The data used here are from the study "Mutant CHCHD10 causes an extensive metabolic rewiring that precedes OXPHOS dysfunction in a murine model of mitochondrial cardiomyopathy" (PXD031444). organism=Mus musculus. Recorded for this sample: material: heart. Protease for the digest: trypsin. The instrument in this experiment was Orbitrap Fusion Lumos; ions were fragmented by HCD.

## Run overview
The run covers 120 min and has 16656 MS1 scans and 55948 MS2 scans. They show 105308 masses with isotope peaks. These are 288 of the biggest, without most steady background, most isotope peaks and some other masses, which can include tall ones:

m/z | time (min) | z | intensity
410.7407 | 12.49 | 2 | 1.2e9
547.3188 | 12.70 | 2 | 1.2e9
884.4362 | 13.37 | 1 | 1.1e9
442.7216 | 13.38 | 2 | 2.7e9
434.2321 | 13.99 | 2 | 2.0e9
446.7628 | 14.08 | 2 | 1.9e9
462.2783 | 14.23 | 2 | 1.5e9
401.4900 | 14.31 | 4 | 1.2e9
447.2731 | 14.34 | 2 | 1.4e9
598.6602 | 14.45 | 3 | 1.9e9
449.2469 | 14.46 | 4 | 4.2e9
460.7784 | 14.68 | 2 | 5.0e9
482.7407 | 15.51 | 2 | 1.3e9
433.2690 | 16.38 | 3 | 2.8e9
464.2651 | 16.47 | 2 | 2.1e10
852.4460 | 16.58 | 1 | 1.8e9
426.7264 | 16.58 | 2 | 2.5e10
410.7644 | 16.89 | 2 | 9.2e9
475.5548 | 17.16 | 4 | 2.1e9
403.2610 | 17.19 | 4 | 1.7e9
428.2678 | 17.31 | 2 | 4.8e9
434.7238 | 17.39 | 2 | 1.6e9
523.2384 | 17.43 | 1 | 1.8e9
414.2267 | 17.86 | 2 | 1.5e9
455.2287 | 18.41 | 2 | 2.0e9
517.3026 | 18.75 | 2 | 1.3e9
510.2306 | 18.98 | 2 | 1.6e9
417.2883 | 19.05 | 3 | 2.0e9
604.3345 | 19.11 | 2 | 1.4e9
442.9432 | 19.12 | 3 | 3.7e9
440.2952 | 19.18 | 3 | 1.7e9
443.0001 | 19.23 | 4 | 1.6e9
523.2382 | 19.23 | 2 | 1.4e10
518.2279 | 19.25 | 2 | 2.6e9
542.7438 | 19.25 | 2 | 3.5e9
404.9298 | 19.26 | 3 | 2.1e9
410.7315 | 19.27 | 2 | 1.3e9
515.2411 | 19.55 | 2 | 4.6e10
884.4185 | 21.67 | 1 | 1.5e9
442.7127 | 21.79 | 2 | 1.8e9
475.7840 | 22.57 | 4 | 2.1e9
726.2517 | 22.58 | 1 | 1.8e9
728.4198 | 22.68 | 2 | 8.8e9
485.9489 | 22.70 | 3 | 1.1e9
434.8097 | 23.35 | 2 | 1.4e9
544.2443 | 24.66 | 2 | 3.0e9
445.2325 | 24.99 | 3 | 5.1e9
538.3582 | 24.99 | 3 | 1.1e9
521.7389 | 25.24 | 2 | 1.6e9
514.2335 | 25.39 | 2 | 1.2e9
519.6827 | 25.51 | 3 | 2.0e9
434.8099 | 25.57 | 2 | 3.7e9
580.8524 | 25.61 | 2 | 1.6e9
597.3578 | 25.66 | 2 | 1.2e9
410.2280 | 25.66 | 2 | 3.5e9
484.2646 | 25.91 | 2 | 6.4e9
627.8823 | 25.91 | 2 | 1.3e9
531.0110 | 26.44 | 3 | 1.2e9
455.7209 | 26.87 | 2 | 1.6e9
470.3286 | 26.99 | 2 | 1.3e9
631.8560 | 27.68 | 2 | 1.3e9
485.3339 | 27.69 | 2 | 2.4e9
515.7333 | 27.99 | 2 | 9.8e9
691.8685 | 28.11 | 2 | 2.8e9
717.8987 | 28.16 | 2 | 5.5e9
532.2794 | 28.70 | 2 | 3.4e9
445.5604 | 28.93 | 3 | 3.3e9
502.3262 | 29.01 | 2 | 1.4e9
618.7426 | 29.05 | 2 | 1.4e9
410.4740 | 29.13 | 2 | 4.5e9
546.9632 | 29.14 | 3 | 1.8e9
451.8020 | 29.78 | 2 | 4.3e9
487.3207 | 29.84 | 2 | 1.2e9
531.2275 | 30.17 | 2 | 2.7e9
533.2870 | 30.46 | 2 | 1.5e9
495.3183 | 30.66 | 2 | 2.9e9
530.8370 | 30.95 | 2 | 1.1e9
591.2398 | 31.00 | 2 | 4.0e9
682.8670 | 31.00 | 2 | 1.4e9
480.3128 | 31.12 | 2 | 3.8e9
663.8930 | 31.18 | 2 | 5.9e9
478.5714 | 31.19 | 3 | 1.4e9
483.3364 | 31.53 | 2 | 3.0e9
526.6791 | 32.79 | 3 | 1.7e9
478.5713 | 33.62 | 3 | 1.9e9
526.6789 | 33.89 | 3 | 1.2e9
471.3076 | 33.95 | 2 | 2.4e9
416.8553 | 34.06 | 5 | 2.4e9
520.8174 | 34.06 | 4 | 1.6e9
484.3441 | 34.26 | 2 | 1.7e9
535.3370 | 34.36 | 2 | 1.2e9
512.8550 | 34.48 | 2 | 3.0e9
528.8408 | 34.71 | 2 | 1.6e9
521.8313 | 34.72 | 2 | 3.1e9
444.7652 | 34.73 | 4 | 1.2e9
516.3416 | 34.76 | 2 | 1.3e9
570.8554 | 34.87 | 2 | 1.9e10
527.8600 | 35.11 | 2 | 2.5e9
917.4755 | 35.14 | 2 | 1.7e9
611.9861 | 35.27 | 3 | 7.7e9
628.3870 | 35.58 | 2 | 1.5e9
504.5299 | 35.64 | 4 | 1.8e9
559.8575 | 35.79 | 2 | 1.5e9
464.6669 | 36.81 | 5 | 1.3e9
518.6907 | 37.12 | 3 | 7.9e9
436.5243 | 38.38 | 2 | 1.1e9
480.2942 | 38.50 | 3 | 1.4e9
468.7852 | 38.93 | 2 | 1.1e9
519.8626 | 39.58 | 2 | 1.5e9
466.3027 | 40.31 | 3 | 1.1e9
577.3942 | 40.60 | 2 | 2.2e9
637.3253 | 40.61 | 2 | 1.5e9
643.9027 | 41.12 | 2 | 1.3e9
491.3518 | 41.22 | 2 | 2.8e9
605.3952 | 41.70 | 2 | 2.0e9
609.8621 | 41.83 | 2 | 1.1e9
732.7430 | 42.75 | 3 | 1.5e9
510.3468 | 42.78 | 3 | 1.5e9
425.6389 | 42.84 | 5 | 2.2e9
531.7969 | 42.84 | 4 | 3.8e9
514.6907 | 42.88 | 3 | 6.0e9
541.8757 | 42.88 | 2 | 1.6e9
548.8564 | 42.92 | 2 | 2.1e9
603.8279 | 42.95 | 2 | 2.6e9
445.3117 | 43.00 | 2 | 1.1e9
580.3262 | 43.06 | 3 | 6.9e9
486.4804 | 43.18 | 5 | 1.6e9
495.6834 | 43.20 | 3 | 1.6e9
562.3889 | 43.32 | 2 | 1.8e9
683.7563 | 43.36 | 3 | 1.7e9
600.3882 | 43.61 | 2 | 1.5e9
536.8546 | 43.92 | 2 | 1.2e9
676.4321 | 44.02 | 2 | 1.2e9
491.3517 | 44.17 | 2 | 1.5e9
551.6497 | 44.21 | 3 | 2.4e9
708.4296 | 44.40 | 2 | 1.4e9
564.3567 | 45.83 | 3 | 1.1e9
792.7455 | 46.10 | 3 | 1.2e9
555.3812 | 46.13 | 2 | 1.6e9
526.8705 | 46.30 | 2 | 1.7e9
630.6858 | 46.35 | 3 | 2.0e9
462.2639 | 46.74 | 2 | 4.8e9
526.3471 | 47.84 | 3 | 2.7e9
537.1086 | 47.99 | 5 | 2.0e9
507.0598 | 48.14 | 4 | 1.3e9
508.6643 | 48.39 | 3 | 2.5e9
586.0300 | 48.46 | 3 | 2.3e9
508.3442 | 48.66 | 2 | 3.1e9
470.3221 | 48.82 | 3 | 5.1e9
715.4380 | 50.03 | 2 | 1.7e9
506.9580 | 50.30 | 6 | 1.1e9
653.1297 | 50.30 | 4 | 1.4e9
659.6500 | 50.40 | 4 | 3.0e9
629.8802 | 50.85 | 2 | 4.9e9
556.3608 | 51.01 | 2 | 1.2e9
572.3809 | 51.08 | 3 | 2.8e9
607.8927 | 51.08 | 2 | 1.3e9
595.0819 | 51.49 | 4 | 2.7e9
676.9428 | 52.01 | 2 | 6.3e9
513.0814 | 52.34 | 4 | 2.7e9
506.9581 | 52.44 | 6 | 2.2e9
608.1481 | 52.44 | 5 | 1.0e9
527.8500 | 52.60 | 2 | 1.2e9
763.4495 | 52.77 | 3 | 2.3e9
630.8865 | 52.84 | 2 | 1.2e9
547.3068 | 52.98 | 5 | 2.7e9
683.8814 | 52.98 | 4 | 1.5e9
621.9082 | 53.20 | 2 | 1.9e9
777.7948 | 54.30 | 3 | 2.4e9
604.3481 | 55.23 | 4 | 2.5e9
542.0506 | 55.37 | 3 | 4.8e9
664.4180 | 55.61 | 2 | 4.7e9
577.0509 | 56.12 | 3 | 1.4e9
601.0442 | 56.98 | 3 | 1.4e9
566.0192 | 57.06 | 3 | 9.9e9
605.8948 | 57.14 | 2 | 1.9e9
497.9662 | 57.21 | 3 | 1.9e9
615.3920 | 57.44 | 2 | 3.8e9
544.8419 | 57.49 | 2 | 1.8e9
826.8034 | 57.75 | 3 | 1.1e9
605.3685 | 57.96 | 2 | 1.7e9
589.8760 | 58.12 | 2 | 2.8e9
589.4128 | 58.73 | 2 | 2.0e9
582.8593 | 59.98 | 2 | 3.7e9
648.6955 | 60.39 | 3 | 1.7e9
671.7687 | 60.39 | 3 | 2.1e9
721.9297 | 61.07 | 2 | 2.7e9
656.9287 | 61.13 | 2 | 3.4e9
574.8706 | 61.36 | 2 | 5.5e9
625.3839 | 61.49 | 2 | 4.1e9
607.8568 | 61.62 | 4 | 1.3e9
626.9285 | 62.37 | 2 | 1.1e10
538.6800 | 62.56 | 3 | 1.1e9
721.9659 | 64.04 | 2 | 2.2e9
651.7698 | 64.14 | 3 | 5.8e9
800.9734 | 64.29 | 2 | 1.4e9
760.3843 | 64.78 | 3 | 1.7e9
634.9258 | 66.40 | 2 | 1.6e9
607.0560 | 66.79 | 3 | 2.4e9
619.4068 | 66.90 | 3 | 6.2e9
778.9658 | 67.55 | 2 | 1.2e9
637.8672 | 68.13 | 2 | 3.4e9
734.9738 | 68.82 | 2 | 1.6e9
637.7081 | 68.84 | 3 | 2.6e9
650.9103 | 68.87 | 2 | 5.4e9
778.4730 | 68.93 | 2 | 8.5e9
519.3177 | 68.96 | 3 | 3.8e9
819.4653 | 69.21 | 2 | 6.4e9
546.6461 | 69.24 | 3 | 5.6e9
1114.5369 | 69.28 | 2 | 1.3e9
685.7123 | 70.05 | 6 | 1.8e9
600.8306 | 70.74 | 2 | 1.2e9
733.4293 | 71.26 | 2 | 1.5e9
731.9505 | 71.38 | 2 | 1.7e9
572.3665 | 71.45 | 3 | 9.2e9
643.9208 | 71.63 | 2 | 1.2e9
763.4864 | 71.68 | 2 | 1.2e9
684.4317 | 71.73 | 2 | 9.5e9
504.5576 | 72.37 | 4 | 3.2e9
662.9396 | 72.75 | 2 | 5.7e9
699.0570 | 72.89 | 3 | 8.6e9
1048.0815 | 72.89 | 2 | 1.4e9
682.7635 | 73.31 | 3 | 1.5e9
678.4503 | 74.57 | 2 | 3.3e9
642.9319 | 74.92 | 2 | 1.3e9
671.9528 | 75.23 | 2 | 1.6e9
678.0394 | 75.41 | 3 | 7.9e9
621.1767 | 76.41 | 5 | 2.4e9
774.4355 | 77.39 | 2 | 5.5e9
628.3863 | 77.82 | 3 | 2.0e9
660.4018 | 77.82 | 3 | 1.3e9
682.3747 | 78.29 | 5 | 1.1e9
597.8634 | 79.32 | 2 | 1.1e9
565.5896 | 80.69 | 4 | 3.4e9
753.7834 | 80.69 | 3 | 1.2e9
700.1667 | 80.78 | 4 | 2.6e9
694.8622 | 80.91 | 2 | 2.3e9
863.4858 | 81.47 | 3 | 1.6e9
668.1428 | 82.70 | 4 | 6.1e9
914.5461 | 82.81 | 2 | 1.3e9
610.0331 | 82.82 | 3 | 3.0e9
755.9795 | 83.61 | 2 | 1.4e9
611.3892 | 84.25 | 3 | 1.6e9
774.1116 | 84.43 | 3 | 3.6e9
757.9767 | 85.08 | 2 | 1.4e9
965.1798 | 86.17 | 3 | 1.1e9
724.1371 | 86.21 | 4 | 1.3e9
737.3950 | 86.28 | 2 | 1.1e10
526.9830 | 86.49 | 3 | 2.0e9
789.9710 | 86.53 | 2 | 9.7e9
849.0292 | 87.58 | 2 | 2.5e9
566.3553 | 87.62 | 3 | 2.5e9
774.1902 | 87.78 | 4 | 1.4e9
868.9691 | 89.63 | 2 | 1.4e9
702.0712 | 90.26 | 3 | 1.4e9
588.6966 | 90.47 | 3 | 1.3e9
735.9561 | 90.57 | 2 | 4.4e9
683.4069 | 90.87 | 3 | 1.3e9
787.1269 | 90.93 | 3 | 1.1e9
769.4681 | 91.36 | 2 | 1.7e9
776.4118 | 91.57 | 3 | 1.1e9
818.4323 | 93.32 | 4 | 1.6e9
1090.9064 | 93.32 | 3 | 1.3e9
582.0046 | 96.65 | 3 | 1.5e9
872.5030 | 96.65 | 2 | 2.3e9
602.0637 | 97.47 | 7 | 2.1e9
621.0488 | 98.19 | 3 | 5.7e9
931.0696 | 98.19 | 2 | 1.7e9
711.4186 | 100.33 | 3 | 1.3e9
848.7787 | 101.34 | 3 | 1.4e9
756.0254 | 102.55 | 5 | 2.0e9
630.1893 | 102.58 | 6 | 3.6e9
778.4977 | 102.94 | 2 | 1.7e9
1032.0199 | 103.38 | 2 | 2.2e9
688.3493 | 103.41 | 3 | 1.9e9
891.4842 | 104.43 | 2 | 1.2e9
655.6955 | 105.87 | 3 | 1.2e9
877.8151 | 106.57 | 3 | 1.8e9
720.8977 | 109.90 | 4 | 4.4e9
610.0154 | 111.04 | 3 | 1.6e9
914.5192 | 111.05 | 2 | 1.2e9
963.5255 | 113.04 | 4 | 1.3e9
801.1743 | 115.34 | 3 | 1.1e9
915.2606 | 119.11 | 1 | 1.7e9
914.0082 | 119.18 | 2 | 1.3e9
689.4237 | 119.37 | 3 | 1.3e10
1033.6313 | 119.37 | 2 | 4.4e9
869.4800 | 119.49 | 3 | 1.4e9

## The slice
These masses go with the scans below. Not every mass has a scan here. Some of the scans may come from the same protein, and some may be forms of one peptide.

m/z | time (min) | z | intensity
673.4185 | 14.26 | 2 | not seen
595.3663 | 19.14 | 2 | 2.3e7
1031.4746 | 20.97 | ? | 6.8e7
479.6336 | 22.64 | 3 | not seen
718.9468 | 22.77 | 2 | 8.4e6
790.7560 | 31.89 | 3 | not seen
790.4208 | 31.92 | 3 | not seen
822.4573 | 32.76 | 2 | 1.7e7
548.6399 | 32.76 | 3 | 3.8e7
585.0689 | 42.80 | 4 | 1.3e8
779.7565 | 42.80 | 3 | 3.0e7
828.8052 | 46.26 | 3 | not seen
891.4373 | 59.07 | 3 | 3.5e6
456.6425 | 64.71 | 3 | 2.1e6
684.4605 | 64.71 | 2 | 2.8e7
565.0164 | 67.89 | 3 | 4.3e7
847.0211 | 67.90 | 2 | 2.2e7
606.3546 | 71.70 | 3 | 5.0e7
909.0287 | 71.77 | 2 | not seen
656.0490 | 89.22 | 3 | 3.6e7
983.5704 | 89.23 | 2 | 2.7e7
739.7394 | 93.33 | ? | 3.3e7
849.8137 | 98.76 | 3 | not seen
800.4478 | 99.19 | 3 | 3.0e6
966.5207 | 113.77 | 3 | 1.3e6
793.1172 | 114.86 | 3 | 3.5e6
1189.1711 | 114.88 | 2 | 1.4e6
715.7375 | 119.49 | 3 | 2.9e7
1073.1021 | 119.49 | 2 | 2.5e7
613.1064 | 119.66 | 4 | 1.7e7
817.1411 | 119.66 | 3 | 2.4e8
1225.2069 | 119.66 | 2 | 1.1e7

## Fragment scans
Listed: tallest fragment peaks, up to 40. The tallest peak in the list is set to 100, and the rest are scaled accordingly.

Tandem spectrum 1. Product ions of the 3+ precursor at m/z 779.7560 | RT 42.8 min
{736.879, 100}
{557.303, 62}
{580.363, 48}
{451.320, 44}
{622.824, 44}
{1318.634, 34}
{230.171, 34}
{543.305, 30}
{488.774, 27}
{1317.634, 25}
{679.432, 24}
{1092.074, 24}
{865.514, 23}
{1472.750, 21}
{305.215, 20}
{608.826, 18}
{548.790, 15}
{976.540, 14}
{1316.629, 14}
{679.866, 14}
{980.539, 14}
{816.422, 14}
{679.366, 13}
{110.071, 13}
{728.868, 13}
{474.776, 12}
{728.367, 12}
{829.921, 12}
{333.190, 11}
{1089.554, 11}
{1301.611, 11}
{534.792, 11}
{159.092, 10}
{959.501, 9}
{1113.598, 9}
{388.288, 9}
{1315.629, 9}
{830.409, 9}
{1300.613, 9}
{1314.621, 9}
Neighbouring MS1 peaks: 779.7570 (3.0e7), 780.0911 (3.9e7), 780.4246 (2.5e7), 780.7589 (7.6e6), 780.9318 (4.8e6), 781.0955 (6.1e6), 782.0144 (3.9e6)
Suggested sequence: RK(tmtpro)EEEHMIDWVEK(tmtpro), 0.99
Protein: ATP synthase peripheral stalk subunit b, mitochondrial (Atp5pb, Q9CQQ7)
Fragment matches: 451.32 is y(1), 580.36 is y(2), 679.43 is y(3), 865.51 is y(4), 980.54 is y(5), 976.54 is b(5), 488.77 is b(5)^2+, 1113.60 is b(6), 557.30 is b(6)^2+, 622.82 is b(7)^2+, 679.37 is b(8)^2+, 1472.75 is b(9), 736.88 is b(9)^2+, 829.92 is b(10)^2+, 548.79 is b(6)-NH3^2+, 728.37 is b(9)-NH3^2+, 110.07 is imm H, 159.09 is imm W, 305.22 is cleaved tag, 679.87 is b(8)^2+ isotope, 728.87 is b(9)-NH3^2+ isotope

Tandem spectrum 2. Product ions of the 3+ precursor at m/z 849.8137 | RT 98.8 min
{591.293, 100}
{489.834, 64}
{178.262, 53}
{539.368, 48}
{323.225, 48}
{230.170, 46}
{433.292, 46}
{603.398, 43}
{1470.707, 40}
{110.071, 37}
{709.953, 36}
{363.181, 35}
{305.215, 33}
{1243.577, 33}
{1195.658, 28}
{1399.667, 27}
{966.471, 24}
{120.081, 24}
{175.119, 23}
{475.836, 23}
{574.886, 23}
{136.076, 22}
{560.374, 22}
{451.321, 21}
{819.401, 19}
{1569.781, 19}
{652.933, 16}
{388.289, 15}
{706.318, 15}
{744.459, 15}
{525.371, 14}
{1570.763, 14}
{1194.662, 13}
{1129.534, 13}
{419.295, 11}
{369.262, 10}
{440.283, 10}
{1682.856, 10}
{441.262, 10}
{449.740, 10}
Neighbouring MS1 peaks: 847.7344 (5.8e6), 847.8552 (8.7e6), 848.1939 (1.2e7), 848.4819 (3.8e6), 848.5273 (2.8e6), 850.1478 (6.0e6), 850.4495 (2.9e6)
Suggested sequence: (tmtpro)-K(tmtpro)QLVAGVNYFLDVEMGR, 0.99
Protein: Cystatin-C (Cst3, P21460)
Fragment matches: 175.12 is y(1), 363.18 is y(3), 591.29 is y(5), 706.32 is y(6), 819.40 is y(7), 966.47 is y(8), 1129.53 is y(9), 1243.58 is y(10), 1399.67 is y(12), 1470.71 is y(13), 1569.78 is y(14), 1682.86 is y(15), 369.26 is b(1)^2+, 433.29 is b(2)^2+, 489.83 is b(3)^2+, 539.37 is b(4)^2+, 574.89 is b(5)^2+, 603.40 is b(6)^2+, 652.93 is b(7)^2+, 709.95 is b(8)^2+, 120.08 is imm F, 136.08 is imm Y, 305.22 is cleaved tag

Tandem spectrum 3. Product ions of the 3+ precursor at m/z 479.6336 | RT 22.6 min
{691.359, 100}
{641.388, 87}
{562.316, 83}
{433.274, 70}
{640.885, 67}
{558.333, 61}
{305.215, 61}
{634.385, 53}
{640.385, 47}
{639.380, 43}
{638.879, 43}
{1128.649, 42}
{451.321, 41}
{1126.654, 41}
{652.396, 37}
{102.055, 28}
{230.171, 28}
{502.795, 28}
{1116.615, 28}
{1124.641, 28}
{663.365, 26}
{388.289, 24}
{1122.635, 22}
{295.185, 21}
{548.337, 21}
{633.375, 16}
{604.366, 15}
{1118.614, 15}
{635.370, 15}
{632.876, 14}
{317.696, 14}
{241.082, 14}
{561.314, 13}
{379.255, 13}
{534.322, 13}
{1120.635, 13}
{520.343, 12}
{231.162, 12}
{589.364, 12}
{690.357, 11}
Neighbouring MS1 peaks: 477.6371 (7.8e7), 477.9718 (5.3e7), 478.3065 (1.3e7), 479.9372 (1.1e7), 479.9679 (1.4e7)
Suggested sequence: (tmtpro)-RNPLSNK(tmtpro), 0.98
Protein: Dehydrogenase/reductase SDR family member 4 (Dhrs4, Q99LB2)
Fragment matches: 451.32 is y(1), 652.40 is y(3), 231.16 is b(1)^2+, 548.34 is y(2)-NH3, 634.39 is y(3)-H2O, 635.37 is y(3)-NH3, 317.70 is y(3)-H2O^2+, 558.33 is b(2)-NH3, 305.22 is cleaved tag

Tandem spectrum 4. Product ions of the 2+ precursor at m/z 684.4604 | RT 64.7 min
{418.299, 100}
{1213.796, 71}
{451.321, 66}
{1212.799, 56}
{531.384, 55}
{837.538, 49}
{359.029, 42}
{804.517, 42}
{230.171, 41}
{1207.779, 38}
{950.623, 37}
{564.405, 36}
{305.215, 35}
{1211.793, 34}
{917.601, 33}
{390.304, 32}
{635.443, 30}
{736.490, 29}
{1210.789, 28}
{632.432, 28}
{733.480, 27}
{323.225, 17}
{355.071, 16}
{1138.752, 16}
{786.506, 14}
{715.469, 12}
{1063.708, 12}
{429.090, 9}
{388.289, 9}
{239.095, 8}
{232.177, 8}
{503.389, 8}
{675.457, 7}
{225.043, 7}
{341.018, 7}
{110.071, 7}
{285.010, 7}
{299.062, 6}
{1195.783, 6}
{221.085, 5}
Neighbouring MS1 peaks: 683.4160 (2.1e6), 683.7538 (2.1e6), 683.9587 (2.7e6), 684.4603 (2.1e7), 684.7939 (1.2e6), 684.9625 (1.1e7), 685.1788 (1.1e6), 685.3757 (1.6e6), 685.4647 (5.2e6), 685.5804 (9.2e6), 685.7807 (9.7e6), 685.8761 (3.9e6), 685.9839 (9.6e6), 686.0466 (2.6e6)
Suggested sequence: (tmtpro)-LITTALK(tmtpro), 0.80 or (tmtpro)-ILTTALK(tmtpro), 0.20
These differ only by I and L, which have the same mass.
Protein: Dehydrogenase/reductase SDR family member 4 (Dhrs4, Q99LB2) (or a close relative)
Fragment matches, taking the likeliest candidate: 451.32 is y(1), 564.41 is y(2), 635.44 is y(3), 736.49 is y(4), 837.54 is y(5), 950.62 is y(6), 418.30 is b(1), 531.38 is b(2), 632.43 is b(3), 733.48 is b(4), 804.52 is b(5), 917.60 is b(6), 715.47 is b(4)-H2O, 786.51 is b(5)-H2O, 390.30 is a(1), 503.39 is a(2), 675.46 is parent-H2O^2+, 305.22 is cleaved tag

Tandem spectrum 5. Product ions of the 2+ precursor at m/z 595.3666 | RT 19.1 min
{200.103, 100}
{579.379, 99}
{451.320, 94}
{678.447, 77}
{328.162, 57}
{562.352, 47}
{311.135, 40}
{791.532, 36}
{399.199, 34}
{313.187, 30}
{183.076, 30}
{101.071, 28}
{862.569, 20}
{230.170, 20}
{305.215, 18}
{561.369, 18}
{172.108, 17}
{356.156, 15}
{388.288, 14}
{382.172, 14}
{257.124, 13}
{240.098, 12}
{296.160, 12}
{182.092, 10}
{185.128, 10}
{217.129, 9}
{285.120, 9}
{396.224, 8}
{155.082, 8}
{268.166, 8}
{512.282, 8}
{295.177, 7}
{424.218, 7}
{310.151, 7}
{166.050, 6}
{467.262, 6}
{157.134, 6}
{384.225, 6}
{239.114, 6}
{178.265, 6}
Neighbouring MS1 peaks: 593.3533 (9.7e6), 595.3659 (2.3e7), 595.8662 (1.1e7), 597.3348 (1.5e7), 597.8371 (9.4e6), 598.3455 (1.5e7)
Suggested sequence: AQQALVQK(tmtpro), 0.99
Protein: ATP synthase peripheral stalk subunit b, mitochondrial (Atp5pb, Q9CQQ7)
Fragment matches: 451.32 is y(1), 579.38 is y(2), 678.45 is y(3), 791.53 is y(4), 862.57 is y(5), 200.10 is b(2), 328.16 is b(3), 399.20 is b(4), 512.28 is b(5), 561.37 is y(2)-H2O, 562.35 is y(2)-NH3, 182.09 is b(2)-H2O, 183.08 is b(2)-NH3, 310.15 is b(3)-H2O, 311.14 is b(3)-NH3, 382.17 is b(4)-NH3, 172.11 is a(2), 157.13 is AL-CO internal, 185.13 is AL internal, 257.12 is QQ internal, 313.19 is QAL internal, 101.07 is imm Q, 305.22 is cleaved tag

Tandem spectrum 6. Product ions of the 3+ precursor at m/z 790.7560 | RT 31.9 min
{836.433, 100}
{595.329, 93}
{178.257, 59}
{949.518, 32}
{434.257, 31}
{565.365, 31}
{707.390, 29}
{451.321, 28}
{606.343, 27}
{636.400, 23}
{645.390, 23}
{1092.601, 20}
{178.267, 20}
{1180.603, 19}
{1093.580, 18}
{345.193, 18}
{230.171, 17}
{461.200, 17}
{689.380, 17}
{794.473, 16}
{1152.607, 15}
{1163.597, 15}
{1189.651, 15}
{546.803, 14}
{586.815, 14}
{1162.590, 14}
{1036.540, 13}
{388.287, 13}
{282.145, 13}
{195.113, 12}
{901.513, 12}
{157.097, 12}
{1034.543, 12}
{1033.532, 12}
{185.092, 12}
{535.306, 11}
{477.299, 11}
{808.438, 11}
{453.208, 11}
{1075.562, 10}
Suggested sequence: (tmtpro)-ETATELSGSPPSNGTANK(tmtpro) via the M+1 peak, 0.99
Protein: Isoform 2 of CUGBP Elav-like family member 2 (Celf2, Q9Z0H4-2) (or a close relative)
Fragment matches: 451.32 is y(1), 565.37 is y(2), 636.40 is y(3), 794.47 is y(5), 1092.60 is y(8), 546.80 is y(8)^2+, 1189.65 is y(9), 595.33 is y(9)^2+, 434.26 is b(1), 535.31 is b(2), 606.34 is b(3), 707.39 is b(4), 836.43 is b(5), 949.52 is b(6), 1093.58 is b(8), 1180.60 is b(9), 586.82 is y(9)-NH3^2+, 689.38 is b(4)-H2O, 1075.56 is b(8)-H2O, 1162.59 is b(9)-H2O, 808.44 is a(5), 1152.61 is a(9), 157.10 is SP-CO internal, 185.09 is SP internal, 195.11 is PP internal, 282.15 is SPP internal, 453.21 is PPSNG internal, 1163.60 is b(9)-H2O isotope

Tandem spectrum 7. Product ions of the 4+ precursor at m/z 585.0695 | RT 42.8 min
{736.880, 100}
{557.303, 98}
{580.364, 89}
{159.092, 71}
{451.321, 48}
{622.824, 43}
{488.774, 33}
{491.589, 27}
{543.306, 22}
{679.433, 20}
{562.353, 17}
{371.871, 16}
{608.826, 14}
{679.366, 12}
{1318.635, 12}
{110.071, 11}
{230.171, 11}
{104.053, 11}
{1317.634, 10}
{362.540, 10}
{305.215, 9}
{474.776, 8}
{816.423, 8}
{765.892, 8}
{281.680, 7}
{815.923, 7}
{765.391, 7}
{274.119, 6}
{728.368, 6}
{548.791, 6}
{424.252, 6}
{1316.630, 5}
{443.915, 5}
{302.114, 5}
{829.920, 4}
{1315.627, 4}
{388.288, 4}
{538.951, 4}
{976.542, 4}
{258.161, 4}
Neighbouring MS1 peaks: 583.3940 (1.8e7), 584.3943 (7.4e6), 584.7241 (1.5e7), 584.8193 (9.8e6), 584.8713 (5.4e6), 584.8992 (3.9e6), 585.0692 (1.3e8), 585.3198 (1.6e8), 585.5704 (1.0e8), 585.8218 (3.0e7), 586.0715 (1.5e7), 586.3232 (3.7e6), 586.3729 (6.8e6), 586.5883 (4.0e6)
Same neutral mass as scan 1, in a different charge state and at about the same time. The peaks in common include that scan's b(6)^2+, b(7)^2+, b(8)^2+, b(9)^2+, b(10)^2+, y(1), y(2) and y(3).
Suggested sequence: RK(tmtpro)EEEHMIDWVEK(tmtpro), 0.99
Protein: ATP synthase peripheral stalk subunit b, mitochondrial (Atp5pb, Q9CQQ7)
Fragment matches: 451.32 is y(1), 580.36 is y(2), 679.43 is y(3), 424.25 is b(4)^2+, 976.54 is b(5), 488.77 is b(5)^2+, 557.30 is b(6)^2+, 371.87 is b(6)^3+, 622.82 is b(7)^2+, 679.37 is b(8)^2+, 736.88 is b(9)^2+, 491.59 is b(9)^3+, 829.92 is b(10)^2+, 562.35 is y(2)-H2O, 281.68 is y(2)-H2O^2+, 548.79 is b(6)-NH3^2+, 728.37 is b(9)-NH3^2+, 274.12 is DW-CO internal, 302.11 is DW internal, 104.05 is imm M, 110.07 is imm H, 159.09 is imm W, 305.22 is cleaved tag

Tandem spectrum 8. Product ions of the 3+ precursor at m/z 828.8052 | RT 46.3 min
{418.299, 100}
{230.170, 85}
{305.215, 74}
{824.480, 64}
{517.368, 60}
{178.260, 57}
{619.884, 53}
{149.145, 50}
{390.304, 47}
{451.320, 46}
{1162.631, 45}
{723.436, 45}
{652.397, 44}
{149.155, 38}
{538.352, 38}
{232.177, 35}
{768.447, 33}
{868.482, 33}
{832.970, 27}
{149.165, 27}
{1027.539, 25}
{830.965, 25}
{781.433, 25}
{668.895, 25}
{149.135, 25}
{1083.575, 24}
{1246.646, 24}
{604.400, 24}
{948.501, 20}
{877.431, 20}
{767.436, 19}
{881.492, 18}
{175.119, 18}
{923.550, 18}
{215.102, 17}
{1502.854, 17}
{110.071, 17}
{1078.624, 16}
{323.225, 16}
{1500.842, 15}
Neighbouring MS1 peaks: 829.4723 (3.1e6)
Suggested sequence: (tmtpro)-IVSSK(tmtpro)DYC(cam)VTANSK(tmtpro), 0.99
Protein: L-lactate dehydrogenase A chain (Ldha, P06151)
Fragment matches: 451.32 is y(1), 538.35 is y(2), 652.40 is y(3), 723.44 is y(4), 824.48 is y(5), 923.55 is y(6), 1083.58 is y(7), 1246.65 is y(8), 418.30 is b(1), 517.37 is b(2), 604.40 is b(3), 619.88 is b(6)^2+, 781.43 is b(8)^2+, 830.97 is b(9)^2+, 881.49 is b(10)^2+, 390.30 is a(1), 305.22 is cleaved tag

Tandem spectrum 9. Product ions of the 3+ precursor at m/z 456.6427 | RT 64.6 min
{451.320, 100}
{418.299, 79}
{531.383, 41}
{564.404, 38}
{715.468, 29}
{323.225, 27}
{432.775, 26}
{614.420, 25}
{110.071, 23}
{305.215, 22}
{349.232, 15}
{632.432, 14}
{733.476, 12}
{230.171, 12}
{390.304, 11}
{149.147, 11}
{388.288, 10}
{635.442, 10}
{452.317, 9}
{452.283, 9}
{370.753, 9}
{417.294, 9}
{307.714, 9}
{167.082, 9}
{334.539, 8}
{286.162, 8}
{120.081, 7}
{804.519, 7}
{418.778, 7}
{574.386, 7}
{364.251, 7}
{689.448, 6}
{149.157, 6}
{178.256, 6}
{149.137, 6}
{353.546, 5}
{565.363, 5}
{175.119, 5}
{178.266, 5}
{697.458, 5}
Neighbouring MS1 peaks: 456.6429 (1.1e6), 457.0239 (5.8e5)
Suggested sequence: (tmtpro)-LITTALK(tmtpro), 0.80 or (tmtpro)-ILTTALK(tmtpro), 0.20
These differ only by I and L, which have the same mass.
Protein: Dehydrogenase/reductase SDR family member 4 (Dhrs4, Q99LB2) (or a close relative)
Fragment matches, taking the likeliest candidate: 451.32 is y(1), 564.40 is y(2), 635.44 is y(3), 418.30 is b(1), 531.38 is b(2), 632.43 is b(3), 733.48 is b(4), 804.52 is b(5), 614.42 is b(3)-H2O, 715.47 is b(4)-H2O, 390.30 is a(1), 305.22 is cleaved tag

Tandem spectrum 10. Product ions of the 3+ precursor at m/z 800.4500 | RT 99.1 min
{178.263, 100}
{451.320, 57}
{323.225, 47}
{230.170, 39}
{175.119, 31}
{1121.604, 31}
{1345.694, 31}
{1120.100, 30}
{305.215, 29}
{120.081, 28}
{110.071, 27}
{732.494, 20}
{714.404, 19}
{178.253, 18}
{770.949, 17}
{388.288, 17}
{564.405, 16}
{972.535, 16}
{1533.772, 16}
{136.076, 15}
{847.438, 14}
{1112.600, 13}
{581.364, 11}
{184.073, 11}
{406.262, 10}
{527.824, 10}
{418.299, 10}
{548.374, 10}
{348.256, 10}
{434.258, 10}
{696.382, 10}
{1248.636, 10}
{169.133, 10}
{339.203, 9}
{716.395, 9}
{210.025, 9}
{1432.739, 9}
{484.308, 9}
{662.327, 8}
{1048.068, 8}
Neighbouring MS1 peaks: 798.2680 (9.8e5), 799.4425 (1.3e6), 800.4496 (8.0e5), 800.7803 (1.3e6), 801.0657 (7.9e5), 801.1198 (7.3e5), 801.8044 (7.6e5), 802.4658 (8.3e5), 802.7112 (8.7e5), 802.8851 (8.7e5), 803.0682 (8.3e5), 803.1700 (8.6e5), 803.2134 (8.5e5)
Suggested sequence: (tmtpro)-EK(tmtpro)TSPFELYQFFVR, 0.99
Protein: Tyrosine--tRNA ligase, mitochondrial (Yars2, Q8BYL4)
Fragment matches: 175.12 is y(1), 696.38 is y(5), 972.54 is y(7), 1248.64 is y(9), 1345.69 is y(10), 1432.74 is y(11), 1533.77 is y(12), 434.26 is b(1), 484.31 is b(3)^2+, 527.82 is b(4)^2+, 714.40 is b(7)^2+, 770.95 is b(8)^2+, 406.26 is a(1), 120.08 is imm F, 136.08 is imm Y, 305.22 is cleaved tag

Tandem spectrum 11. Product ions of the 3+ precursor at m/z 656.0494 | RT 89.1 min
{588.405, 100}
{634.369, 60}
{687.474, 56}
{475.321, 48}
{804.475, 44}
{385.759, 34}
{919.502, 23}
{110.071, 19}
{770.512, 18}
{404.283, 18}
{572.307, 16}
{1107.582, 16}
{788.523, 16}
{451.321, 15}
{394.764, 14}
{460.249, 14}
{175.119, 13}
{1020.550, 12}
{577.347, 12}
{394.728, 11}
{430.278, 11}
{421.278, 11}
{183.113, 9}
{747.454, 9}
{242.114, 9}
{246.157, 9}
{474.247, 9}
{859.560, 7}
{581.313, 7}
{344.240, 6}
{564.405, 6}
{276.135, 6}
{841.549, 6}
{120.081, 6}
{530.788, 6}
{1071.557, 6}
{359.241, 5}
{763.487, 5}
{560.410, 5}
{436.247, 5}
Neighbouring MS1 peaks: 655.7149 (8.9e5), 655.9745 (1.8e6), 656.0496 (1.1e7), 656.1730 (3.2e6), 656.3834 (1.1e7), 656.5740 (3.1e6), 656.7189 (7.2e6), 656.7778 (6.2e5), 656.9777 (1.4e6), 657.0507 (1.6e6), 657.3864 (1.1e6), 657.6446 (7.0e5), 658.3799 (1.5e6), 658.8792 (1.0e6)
Suggested sequence: (tmtpro)-VALVTASTDGIGFAIAR, 0.99
Protein: Dehydrogenase/reductase SDR family member 4 (Dhrs4, Q99LB2)
Fragment matches: 175.12 is y(1), 246.16 is y(2), 359.24 is y(3), 430.28 is y(4), 577.35 is y(5), 634.37 is y(6), 747.45 is y(7), 804.48 is y(8), 919.50 is y(9), 1020.55 is y(10), 1107.58 is y(11), 460.25 is y(14)^3+, 404.28 is b(1), 475.32 is b(2), 588.41 is b(3), 687.47 is b(4), 788.52 is b(5), 859.56 is b(6), 770.51 is b(5)-H2O, 841.55 is b(6)-H2O, 560.41 is a(3), 276.14 is GFA internal, 120.08 is imm F

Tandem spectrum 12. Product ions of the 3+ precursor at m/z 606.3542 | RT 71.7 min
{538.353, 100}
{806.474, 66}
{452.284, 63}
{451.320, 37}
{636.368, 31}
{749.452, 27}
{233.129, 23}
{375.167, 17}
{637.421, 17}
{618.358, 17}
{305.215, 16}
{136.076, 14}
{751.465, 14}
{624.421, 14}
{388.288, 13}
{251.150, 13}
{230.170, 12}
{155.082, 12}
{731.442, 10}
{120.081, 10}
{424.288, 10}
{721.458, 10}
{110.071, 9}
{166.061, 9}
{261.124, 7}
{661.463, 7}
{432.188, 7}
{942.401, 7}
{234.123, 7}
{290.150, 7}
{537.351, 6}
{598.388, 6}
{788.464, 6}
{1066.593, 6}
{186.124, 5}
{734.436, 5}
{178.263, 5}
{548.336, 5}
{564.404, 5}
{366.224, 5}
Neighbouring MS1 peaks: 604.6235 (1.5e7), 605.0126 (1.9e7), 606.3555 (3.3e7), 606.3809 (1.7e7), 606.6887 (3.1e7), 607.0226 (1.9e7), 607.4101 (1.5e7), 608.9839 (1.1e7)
Suggested sequence: (tmtpro)-FPSLGPYNVSK(tmtpro), 0.99
Protein: Dehydrogenase/reductase SDR family member 4 (Dhrs4, Q99LB2)
Fragment matches: 451.32 is y(1), 538.35 is y(2), 637.42 is y(3), 751.47 is y(4), 452.28 is b(1), 636.37 is b(3), 749.45 is b(4), 806.47 is b(5), 1066.59 is b(7), 734.44 is y(4)-NH3, 618.36 is b(3)-H2O, 731.44 is b(4)-H2O, 788.46 is b(5)-H2O, 424.29 is a(1), 721.46 is a(4), 155.08 is GP internal, 233.13 is PY-CO internal, 261.12 is PY internal, 375.17 is PYN internal, 432.19 is GPYN internal, 120.08 is imm F, 136.08 is imm Y, 305.22 is cleaved tag

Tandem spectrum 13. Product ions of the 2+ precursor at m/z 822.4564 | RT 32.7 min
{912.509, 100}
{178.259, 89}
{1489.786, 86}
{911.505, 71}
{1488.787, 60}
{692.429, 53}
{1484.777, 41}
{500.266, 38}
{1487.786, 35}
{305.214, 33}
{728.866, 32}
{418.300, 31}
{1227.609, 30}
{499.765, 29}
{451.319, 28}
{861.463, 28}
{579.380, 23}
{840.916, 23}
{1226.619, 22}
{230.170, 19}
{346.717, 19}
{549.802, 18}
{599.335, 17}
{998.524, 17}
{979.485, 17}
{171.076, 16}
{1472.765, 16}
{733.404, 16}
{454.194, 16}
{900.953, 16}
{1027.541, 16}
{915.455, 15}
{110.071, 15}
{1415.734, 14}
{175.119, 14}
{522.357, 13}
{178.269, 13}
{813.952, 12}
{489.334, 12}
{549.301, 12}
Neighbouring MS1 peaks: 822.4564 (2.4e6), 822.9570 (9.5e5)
Suggested sequence: (tmtpro)-LAEDGAHVVVSSR, 0.99
Protein: Dehydrogenase/reductase SDR family member 4 (Dhrs4, Q99LB2)
Fragment matches: 175.12 is y(1), 911.51 is y(9), 1226.62 is y(12), 418.30 is b(1), 489.33 is b(2), 733.40 is b(4), 861.46 is b(6), 998.52 is b(7), 499.77 is b(7)^2+, 549.30 is b(8)^2+, 110.07 is imm H, 305.21 is cleaved tag

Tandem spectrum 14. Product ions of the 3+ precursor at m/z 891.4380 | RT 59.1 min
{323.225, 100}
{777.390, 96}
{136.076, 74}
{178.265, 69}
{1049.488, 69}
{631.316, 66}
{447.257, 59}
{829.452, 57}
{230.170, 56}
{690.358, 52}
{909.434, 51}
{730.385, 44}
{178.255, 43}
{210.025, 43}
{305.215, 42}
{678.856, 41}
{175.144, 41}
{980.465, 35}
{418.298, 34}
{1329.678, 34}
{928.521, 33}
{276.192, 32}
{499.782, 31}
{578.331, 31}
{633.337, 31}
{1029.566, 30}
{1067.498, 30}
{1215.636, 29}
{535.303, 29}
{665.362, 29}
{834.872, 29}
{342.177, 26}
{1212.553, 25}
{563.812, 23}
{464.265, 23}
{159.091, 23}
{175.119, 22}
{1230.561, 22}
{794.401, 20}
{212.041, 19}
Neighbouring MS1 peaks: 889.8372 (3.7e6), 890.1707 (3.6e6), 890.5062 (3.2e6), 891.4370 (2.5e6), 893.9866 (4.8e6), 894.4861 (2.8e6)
Suggested sequence: (tmtpro)-LC(cam)SEDASYINGETVVVGGGTPSR, 0.90
Protein: Dehydrogenase/reductase SDR family member 4 (Dhrs4, Q99LB2)
Fragment matches: 175.12 is y(1), 631.32 is y(7), 730.39 is y(8), 829.45 is y(9), 928.52 is y(10), 1029.57 is y(11), 1215.64 is y(13), 1329.68 is y(14), 418.30 is b(1), 578.33 is b(2), 665.36 is b(3), 794.40 is b(4), 909.43 is b(5), 980.47 is b(6), 1067.50 is b(7), 1230.56 is b(8), 342.18 is y(3)-NH3, 1049.49 is b(7)-H2O, 1212.55 is b(8)-H2O, 136.08 is imm Y, 305.22 is cleaved tag

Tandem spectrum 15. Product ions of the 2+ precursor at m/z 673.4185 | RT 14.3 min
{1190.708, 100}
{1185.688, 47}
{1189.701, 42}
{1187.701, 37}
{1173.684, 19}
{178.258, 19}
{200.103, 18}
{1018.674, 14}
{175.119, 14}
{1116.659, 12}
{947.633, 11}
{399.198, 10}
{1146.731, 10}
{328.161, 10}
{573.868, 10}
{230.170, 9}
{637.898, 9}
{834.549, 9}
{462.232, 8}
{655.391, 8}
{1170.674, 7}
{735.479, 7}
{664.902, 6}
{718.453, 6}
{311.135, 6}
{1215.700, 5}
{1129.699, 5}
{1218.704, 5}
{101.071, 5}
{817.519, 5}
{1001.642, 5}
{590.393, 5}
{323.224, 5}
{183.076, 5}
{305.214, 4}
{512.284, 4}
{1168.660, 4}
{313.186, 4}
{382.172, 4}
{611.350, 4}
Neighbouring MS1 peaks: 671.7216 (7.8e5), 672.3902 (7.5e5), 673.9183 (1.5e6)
Relative to scan 5, the neutral mass is about 156.10 Da heavier. The peaks in common include scan 5's b(2), b(3), b(4) and b(5). Moved by the same mass: that scan's y(2) to 735.48 (y(3) here), y(3) to 834.55 (y(4) here), y(4) to 947.63 (y(5) here), y(5) to 1018.67 (y(6) here).
Suggested sequence: AQQALVQK(tmtpro)R, 0.99
Protein: ATP synthase peripheral stalk subunit b, mitochondrial (Atp5pb, Q9CQQ7)
Fragment matches: 175.12 is y(1), 735.48 is y(3), 834.55 is y(4), 947.63 is y(5), 1018.67 is y(6), 1146.73 is y(7), 573.87 is y(7)^2+, 637.90 is y(8)^2+, 200.10 is b(2), 328.16 is b(3), 399.20 is b(4), 512.28 is b(5), 611.35 is b(6), 590.39 is y(2)-NH3, 718.45 is y(3)-NH3, 817.52 is y(4)-NH3, 1001.64 is y(6)-NH3, 1129.70 is y(7)-NH3, 183.08 is b(2)-NH3, 311.14 is b(3)-NH3, 382.17 is b(4)-NH3, 664.90 is parent-NH3^2+, 313.19 is QAL internal, 101.07 is imm Q, 305.21 is cleaved tag

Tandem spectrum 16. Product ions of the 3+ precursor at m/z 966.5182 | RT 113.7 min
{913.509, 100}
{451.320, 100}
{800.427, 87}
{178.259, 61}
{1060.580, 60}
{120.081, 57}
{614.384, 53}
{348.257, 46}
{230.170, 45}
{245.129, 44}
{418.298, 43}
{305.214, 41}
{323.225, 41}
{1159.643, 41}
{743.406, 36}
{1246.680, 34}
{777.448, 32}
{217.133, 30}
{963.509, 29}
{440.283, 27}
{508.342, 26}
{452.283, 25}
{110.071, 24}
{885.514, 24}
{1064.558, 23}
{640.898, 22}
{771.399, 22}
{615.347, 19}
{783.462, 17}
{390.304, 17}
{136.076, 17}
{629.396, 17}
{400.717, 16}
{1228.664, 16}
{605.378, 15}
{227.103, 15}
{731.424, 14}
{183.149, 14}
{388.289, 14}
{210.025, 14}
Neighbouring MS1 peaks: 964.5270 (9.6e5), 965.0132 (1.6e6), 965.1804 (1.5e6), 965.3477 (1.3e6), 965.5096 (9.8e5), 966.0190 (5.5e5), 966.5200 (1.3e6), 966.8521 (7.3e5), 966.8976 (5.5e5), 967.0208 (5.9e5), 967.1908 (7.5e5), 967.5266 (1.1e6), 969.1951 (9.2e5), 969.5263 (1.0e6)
Suggested sequence: (tmtpro)-FYQGIFVSPFLTETGEYYK(tmtpro), 0.99
Protein: Cullin-2 (Cul2, Q9D4H8)
Fragment matches: 451.32 is y(1), 614.38 is y(2), 777.45 is y(3), 963.51 is y(5), 1064.56 is y(6), 452.28 is b(1), 615.35 is b(2), 743.41 is b(3), 800.43 is b(4), 913.51 is b(5), 1060.58 is b(6), 1159.64 is b(7), 1246.68 is b(8), 1228.66 is b(8)-H2O, 885.51 is a(5), 217.13 is PF-CO internal, 245.13 is PF internal, 120.08 is imm F, 136.08 is imm Y, 305.21 is cleaved tag

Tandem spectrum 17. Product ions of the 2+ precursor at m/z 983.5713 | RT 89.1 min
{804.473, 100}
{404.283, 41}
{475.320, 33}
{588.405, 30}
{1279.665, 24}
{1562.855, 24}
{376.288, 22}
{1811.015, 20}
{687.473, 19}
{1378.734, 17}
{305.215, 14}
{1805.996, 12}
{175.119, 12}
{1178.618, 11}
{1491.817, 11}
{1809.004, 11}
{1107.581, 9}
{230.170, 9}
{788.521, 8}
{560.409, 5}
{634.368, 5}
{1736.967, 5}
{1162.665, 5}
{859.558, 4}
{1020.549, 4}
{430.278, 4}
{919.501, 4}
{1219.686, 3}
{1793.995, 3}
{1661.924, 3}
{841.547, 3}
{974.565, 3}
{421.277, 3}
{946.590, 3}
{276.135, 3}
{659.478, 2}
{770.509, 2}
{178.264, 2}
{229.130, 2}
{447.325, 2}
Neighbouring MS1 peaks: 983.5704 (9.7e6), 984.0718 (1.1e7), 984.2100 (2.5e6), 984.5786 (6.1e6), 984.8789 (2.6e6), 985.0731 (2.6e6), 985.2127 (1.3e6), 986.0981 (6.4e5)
The same neutral mass as scan 11, at another charge and at about the same time. Shared peaks include scan 11's b(6), y(1), y(4), y(6), y(8), y(9), y(10) and y(11).
Suggested sequence: (tmtpro)-VALVTASTDGIGFAIAR, 0.99
Protein: Dehydrogenase/reductase SDR family member 4 (Dhrs4, Q99LB2)
Fragment matches: 175.12 is y(1), 430.28 is y(4), 634.37 is y(6), 804.47 is y(8), 919.50 is y(9), 1020.55 is y(10), 1107.58 is y(11), 1178.62 is y(12), 1279.67 is y(13), 1378.73 is y(14), 1491.82 is y(15), 1562.86 is y(16), 404.28 is b(1), 475.32 is b(2), 588.41 is b(3), 687.47 is b(4), 788.52 is b(5), 859.56 is b(6), 946.59 is b(7), 1162.67 is b(9), 1219.69 is b(10), 229.13 is y(2)-NH3, 770.51 is b(5)-H2O, 841.55 is b(6)-H2O, 376.29 is a(1), 447.33 is a(2), 560.41 is a(3), 659.48 is a(4), 974.57 is parent-H2O^2+, 276.14 is GFA internal, 305.22 is cleaved tag

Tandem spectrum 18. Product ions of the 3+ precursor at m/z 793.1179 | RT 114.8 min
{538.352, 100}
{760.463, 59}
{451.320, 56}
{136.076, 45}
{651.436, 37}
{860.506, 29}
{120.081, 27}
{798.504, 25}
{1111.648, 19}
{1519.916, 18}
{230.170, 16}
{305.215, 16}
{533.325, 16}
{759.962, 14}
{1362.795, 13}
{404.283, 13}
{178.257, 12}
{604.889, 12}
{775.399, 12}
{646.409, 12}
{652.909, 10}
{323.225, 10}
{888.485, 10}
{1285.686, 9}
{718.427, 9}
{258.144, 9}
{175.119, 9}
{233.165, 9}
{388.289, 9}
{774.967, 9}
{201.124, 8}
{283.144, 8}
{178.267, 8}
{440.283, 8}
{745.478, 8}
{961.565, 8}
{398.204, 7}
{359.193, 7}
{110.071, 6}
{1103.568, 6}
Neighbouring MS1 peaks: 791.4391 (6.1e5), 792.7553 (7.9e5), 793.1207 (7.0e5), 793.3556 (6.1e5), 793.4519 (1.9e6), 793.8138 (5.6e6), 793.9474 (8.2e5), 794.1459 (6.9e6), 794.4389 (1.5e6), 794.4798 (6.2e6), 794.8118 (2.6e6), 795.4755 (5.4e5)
Suggested sequence: TGVTGPYVLGTGLSLYFLSK(tmtpro), 0.99
Protein: ATP synthase peripheral stalk subunit b, mitochondrial (Atp5pb, Q9CQQ7)
Fragment matches: 451.32 is y(1), 538.35 is y(2), 651.44 is y(3), 798.50 is y(4), 961.57 is y(5), 258.14 is b(3), 359.19 is b(4), 775.40 is b(8), 888.49 is b(9), 1103.57 is b(12), 398.20 is b(5)-H2O, 1285.69 is b(14)-H2O, 201.12 is VT internal, 120.08 is imm F, 136.08 is imm Y, 305.22 is cleaved tag

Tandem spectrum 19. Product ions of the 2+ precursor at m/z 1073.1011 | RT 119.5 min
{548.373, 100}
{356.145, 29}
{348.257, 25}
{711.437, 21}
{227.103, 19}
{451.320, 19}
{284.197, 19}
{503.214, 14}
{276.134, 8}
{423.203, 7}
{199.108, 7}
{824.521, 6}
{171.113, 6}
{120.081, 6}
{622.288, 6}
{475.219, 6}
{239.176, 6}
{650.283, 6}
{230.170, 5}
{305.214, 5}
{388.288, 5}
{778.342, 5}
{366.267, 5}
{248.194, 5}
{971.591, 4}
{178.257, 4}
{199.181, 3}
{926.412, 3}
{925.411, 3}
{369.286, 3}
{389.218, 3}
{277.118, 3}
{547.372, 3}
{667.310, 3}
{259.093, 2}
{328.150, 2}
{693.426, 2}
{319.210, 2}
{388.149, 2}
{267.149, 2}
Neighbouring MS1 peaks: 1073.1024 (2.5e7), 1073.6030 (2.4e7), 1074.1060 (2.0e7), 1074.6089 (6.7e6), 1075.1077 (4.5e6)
Suggested sequence: LGLIPEEFFQFLYPK(tmtpro), 0.99
Protein: ATP synthase peripheral stalk subunit b, mitochondrial (Atp5pb, Q9CQQ7)
Fragment matches: 451.32 is y(1), 548.37 is y(2), 711.44 is y(3), 824.52 is y(4), 971.59 is y(5), 171.11 is b(2), 284.20 is b(3), 693.43 is y(3)-H2O, 199.11 is PE-CO internal, 227.10 is PE internal, 259.09 is EE internal, 276.13 is FQ internal, 277.12 is EF internal, 356.15 is PEE internal, 389.22 is QFL internal, 423.20 is FFQ internal, 503.21 is PEEF internal, 650.28 is PEEFF internal, 778.34 is PEEFFQ internal, 120.08 is imm F, 305.21 is cleaved tag

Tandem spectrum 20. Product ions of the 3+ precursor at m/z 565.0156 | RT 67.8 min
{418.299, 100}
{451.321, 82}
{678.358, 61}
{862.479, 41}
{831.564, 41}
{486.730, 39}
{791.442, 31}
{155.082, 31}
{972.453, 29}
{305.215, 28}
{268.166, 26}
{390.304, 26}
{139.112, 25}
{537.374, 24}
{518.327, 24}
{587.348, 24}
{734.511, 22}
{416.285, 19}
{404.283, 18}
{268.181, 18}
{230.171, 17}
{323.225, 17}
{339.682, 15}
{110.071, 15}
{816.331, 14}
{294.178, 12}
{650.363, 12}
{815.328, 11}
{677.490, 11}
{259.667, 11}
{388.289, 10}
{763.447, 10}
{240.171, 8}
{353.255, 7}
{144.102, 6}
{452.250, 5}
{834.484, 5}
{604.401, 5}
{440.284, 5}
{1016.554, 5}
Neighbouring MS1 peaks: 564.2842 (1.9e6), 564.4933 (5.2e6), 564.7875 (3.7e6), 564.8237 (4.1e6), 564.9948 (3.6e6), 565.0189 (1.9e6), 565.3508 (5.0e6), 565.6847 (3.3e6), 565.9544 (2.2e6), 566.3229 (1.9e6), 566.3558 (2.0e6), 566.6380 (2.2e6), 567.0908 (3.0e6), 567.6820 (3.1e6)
Suggested sequence: (tmtpro)-VNC(cam)LAPGLIK(tmtpro), 0.99
Protein: Dehydrogenase/reductase SDR family member 4 (Dhrs4, Q99LB2)
Fragment matches: 451.32 is y(1), 677.49 is y(3), 734.51 is y(4), 831.56 is y(5), 416.29 is y(5)^2+, 404.28 is b(1), 518.33 is b(2), 678.36 is b(3), 791.44 is b(4), 862.48 is b(5), 1016.55 is b(7), 650.36 is a(3), 763.45 is a(4), 834.48 is a(5), 155.08 is PG internal, 268.17 is PGL internal, 305.22 is cleaved tag

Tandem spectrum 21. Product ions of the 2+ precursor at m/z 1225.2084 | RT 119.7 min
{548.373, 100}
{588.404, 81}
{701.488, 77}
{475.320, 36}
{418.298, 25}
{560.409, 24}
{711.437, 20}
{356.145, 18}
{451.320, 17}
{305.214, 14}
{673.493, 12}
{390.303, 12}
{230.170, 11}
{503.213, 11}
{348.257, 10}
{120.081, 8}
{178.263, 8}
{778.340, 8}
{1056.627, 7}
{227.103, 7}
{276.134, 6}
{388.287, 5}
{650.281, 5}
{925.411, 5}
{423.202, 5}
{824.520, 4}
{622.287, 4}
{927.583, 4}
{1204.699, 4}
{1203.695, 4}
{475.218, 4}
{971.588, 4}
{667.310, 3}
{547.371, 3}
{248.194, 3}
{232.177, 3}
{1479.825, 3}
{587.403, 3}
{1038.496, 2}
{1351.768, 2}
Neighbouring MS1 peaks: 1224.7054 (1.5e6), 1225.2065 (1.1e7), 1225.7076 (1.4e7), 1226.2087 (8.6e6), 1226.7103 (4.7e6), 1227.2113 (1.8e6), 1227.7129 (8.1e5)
Against scan 19, this peptide measures about 304.21 Da heavier. Shared peaks include that scan's y(1), y(2), y(3), y(4) and y(5). Shifted by that mass: that scan's b(2) to 475.32, b(3) to 588.40.
Suggested sequence: (tmtpro)-LGLIPEEFFQFLYPK(tmtpro), 0.99
Protein: ATP synthase peripheral stalk subunit b, mitochondrial (Atp5pb, Q9CQQ7)
Fragment matches: 451.32 is y(1), 548.37 is y(2), 711.44 is y(3), 824.52 is y(4), 971.59 is y(5), 418.30 is b(1), 475.32 is b(2), 588.40 is b(3), 701.49 is b(4), 927.58 is b(6), 1056.63 is b(7), 1203.70 is b(8), 390.30 is a(1), 560.41 is a(3), 673.49 is a(4), 227.10 is PE internal, 276.13 is FQ internal, 356.15 is PEE internal, 423.20 is FFQ internal, 503.21 is PEEF internal, 650.28 is PEEFF internal, 778.34 is PEEFFQ internal, 120.08 is imm F, 305.21 is cleaved tag, 1204.70 is b(8) isotope

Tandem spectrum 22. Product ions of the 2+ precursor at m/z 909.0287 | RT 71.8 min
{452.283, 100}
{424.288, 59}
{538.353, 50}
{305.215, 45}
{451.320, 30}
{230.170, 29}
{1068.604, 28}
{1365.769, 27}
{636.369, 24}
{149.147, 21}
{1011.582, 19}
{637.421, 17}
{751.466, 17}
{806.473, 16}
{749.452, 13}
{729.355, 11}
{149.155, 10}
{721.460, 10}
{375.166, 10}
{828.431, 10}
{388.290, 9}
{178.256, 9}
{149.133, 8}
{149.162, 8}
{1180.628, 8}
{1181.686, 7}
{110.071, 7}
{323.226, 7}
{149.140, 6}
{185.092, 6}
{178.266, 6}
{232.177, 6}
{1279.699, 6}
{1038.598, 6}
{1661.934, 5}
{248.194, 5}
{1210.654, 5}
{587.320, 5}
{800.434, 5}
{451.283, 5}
Same neutral mass as scan 12, in a different charge state and at about the same time. Recurring here: that scan's b(1), b(3), b(4), b(5), y(1), y(2), y(3) and y(4).
Suggested sequence: (tmtpro)-FPSLGPYNVSK(tmtpro), 0.99
Protein: Dehydrogenase/reductase SDR family member 4 (Dhrs4, Q99LB2)
Fragment matches: 451.32 is y(1), 538.35 is y(2), 637.42 is y(3), 751.47 is y(4), 1011.58 is y(6), 1068.60 is y(7), 1181.69 is y(8), 1365.77 is y(10), 452.28 is b(1), 636.37 is b(3), 749.45 is b(4), 806.47 is b(5), 1180.63 is b(8), 1279.70 is b(9), 424.29 is a(1), 721.46 is a(4), 185.09 is PS internal, 375.17 is PYN internal, 305.22 is cleaved tag

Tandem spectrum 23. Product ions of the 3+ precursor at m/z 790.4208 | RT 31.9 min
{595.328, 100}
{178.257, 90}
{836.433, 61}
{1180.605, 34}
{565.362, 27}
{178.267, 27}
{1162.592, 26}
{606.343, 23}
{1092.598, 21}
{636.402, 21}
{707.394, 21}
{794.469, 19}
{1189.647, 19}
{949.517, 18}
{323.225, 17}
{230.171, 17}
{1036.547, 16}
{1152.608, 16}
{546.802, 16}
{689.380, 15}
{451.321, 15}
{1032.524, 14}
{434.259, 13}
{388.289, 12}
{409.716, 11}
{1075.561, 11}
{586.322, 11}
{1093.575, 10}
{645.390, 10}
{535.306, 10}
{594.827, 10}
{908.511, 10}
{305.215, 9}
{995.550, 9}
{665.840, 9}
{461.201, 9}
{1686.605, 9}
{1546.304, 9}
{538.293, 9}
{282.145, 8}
Suggested sequence: (tmtpro)-ETATELSGSPPSNGTANK(tmtpro), 0.99
Protein: Isoform 2 of CUGBP Elav-like family member 2 (Celf2, Q9Z0H4-2) (or a close relative)
Fragment matches: 451.32 is y(1), 565.36 is y(2), 636.40 is y(3), 794.47 is y(5), 908.51 is y(6), 995.55 is y(7), 1092.60 is y(8), 546.80 is y(8)^2+, 1189.65 is y(9), 595.33 is y(9)^2+, 434.26 is b(1), 535.31 is b(2), 606.34 is b(3), 707.39 is b(4), 836.43 is b(5), 949.52 is b(6), 1036.55 is b(7), 1093.58 is b(8), 1180.61 is b(9), 538.29 is y(8)-NH3^2+, 586.32 is y(9)-H2O^2+, 689.38 is b(4)-H2O, 1075.56 is b(8)-H2O, 1162.59 is b(9)-H2O, 1152.61 is a(9), 282.15 is SPP internal, 305.22 is cleaved tag

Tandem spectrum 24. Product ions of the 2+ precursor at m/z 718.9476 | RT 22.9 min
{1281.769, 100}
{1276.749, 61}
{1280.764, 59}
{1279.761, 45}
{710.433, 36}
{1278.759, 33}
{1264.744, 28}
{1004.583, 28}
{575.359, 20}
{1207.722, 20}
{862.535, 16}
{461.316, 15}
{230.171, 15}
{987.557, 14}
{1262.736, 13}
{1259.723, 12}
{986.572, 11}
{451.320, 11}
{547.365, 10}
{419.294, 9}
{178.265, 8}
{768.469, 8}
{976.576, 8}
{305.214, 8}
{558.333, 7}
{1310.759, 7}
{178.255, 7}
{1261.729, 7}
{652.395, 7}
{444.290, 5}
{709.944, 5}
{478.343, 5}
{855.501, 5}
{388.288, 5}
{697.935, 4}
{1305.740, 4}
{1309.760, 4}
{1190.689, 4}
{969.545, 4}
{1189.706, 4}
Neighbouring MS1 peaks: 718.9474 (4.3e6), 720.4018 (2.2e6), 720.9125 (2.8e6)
Suggested sequence: (tmtpro)-RNPLSNK(tmtpro), 0.95
Protein: Dehydrogenase/reductase SDR family member 4 (Dhrs4, Q99LB2)
Fragment matches: 451.32 is y(1), 652.40 is y(3), 862.54 is y(5), 976.58 is y(6), 461.32 is b(1), 575.36 is b(2), 986.57 is b(6), 558.33 is b(2)-NH3, 768.47 is b(4)-NH3, 855.50 is b(5)-NH3, 969.55 is b(6)-NH3, 547.37 is a(2), 709.94 is parent-H2O^2+, 710.43 is parent-NH3^2+, 305.21 is cleaved tag

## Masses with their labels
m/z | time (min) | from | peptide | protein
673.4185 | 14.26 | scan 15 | AQQALVQK(tmtpro)R | Atp5pb
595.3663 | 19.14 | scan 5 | AQQALVQK(tmtpro) | Atp5pb
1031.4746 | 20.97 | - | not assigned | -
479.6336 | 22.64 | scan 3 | (tmtpro)-RNPLSNK(tmtpro) | Dhrs4
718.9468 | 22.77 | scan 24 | (tmtpro)-RNPLSNK(tmtpro) | Dhrs4
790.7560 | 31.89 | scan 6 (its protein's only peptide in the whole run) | (tmtpro)-ETATELSGSPPSNGTANK(tmtpro) via the M+1 peak | Celf2 (or a close relative) (rests on one peptide)
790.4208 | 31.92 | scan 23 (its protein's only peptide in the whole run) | (tmtpro)-ETATELSGSPPSNGTANK(tmtpro) | Celf2 (or a close relative) (rests on one peptide)
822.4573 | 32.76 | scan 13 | (tmtpro)-LAEDGAHVVVSSR | Dhrs4
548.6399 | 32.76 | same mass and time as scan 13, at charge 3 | (tmtpro)-LAEDGAHVVVSSR | Dhrs4
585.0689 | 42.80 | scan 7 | RK(tmtpro)EEEHMIDWVEK(tmtpro) | Atp5pb
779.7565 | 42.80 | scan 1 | RK(tmtpro)EEEHMIDWVEK(tmtpro) | Atp5pb
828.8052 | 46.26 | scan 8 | (tmtpro)-IVSSK(tmtpro)DYC(cam)VTANSK(tmtpro) | Ldha
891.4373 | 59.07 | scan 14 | (tmtpro)-LC(cam)SEDASYINGETVVVGGGTPSR | Dhrs4
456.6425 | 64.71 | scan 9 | (tmtpro)-LITTALK(tmtpro) (I or L uncertain) | Dhrs4 (or a close relative)
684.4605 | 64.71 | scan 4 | (tmtpro)-LITTALK(tmtpro) (I or L uncertain) | Dhrs4 (or a close relative)
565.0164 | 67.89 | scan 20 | (tmtpro)-VNC(cam)LAPGLIK(tmtpro) | Dhrs4
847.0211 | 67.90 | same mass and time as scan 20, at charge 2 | (tmtpro)-VNC(cam)LAPGLIK(tmtpro) | Dhrs4
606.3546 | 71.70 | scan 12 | (tmtpro)-FPSLGPYNVSK(tmtpro) | Dhrs4
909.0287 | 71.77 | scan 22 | (tmtpro)-FPSLGPYNVSK(tmtpro) | Dhrs4
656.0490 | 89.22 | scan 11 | (tmtpro)-VALVTASTDGIGFAIAR | Dhrs4
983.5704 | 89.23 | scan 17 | (tmtpro)-VALVTASTDGIGFAIAR | Dhrs4
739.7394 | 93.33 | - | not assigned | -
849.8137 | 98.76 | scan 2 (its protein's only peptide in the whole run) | (tmtpro)-K(tmtpro)QLVAGVNYFLDVEMGR | Cst3 (rests on one peptide)
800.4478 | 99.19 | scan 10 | (tmtpro)-EK(tmtpro)TSPFELYQFFVR | Yars2
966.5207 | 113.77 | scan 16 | (tmtpro)-FYQGIFVSPFLTETGEYYK(tmtpro) | Cul2
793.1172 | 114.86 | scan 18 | TGVTGPYVLGTGLSLYFLSK(tmtpro) | Atp5pb
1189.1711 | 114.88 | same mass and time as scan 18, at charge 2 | TGVTGPYVLGTGLSLYFLSK(tmtpro) | Atp5pb
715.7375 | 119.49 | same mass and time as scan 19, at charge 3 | LGLIPEEFFQFLYPK(tmtpro) | Atp5pb
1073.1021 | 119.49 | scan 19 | LGLIPEEFFQFLYPK(tmtpro) | Atp5pb
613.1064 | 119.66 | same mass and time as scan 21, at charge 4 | (tmtpro)-LGLIPEEFFQFLYPK(tmtpro) | Atp5pb
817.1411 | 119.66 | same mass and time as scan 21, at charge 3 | (tmtpro)-LGLIPEEFFQFLYPK(tmtpro) | Atp5pb
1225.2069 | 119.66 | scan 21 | (tmtpro)-LGLIPEEFFQFLYPK(tmtpro) | Atp5pb

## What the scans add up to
- Scans 1, 5, 7, 15, 18, 19 and 21: 5 peptides of ATP synthase peripheral stalk subunit b, mitochondrial (Atp5pb, Q9CQQ7). These scans cover residues 56-90, 155-163 and 209-221 of its 256 residues.
- Scans 3, 4, 9, 11, 12, 13, 14, 17, 20, 22 and 24: 7 peptides of Dehydrogenase/reductase SDR family member 4 (Dhrs4, Q99LB2). These scans cover residues 28-51, 53-65, 100-106, 177-187, 208-217 and 256-278 of its 279 residues. 1 of the peptides could also come from a close relative.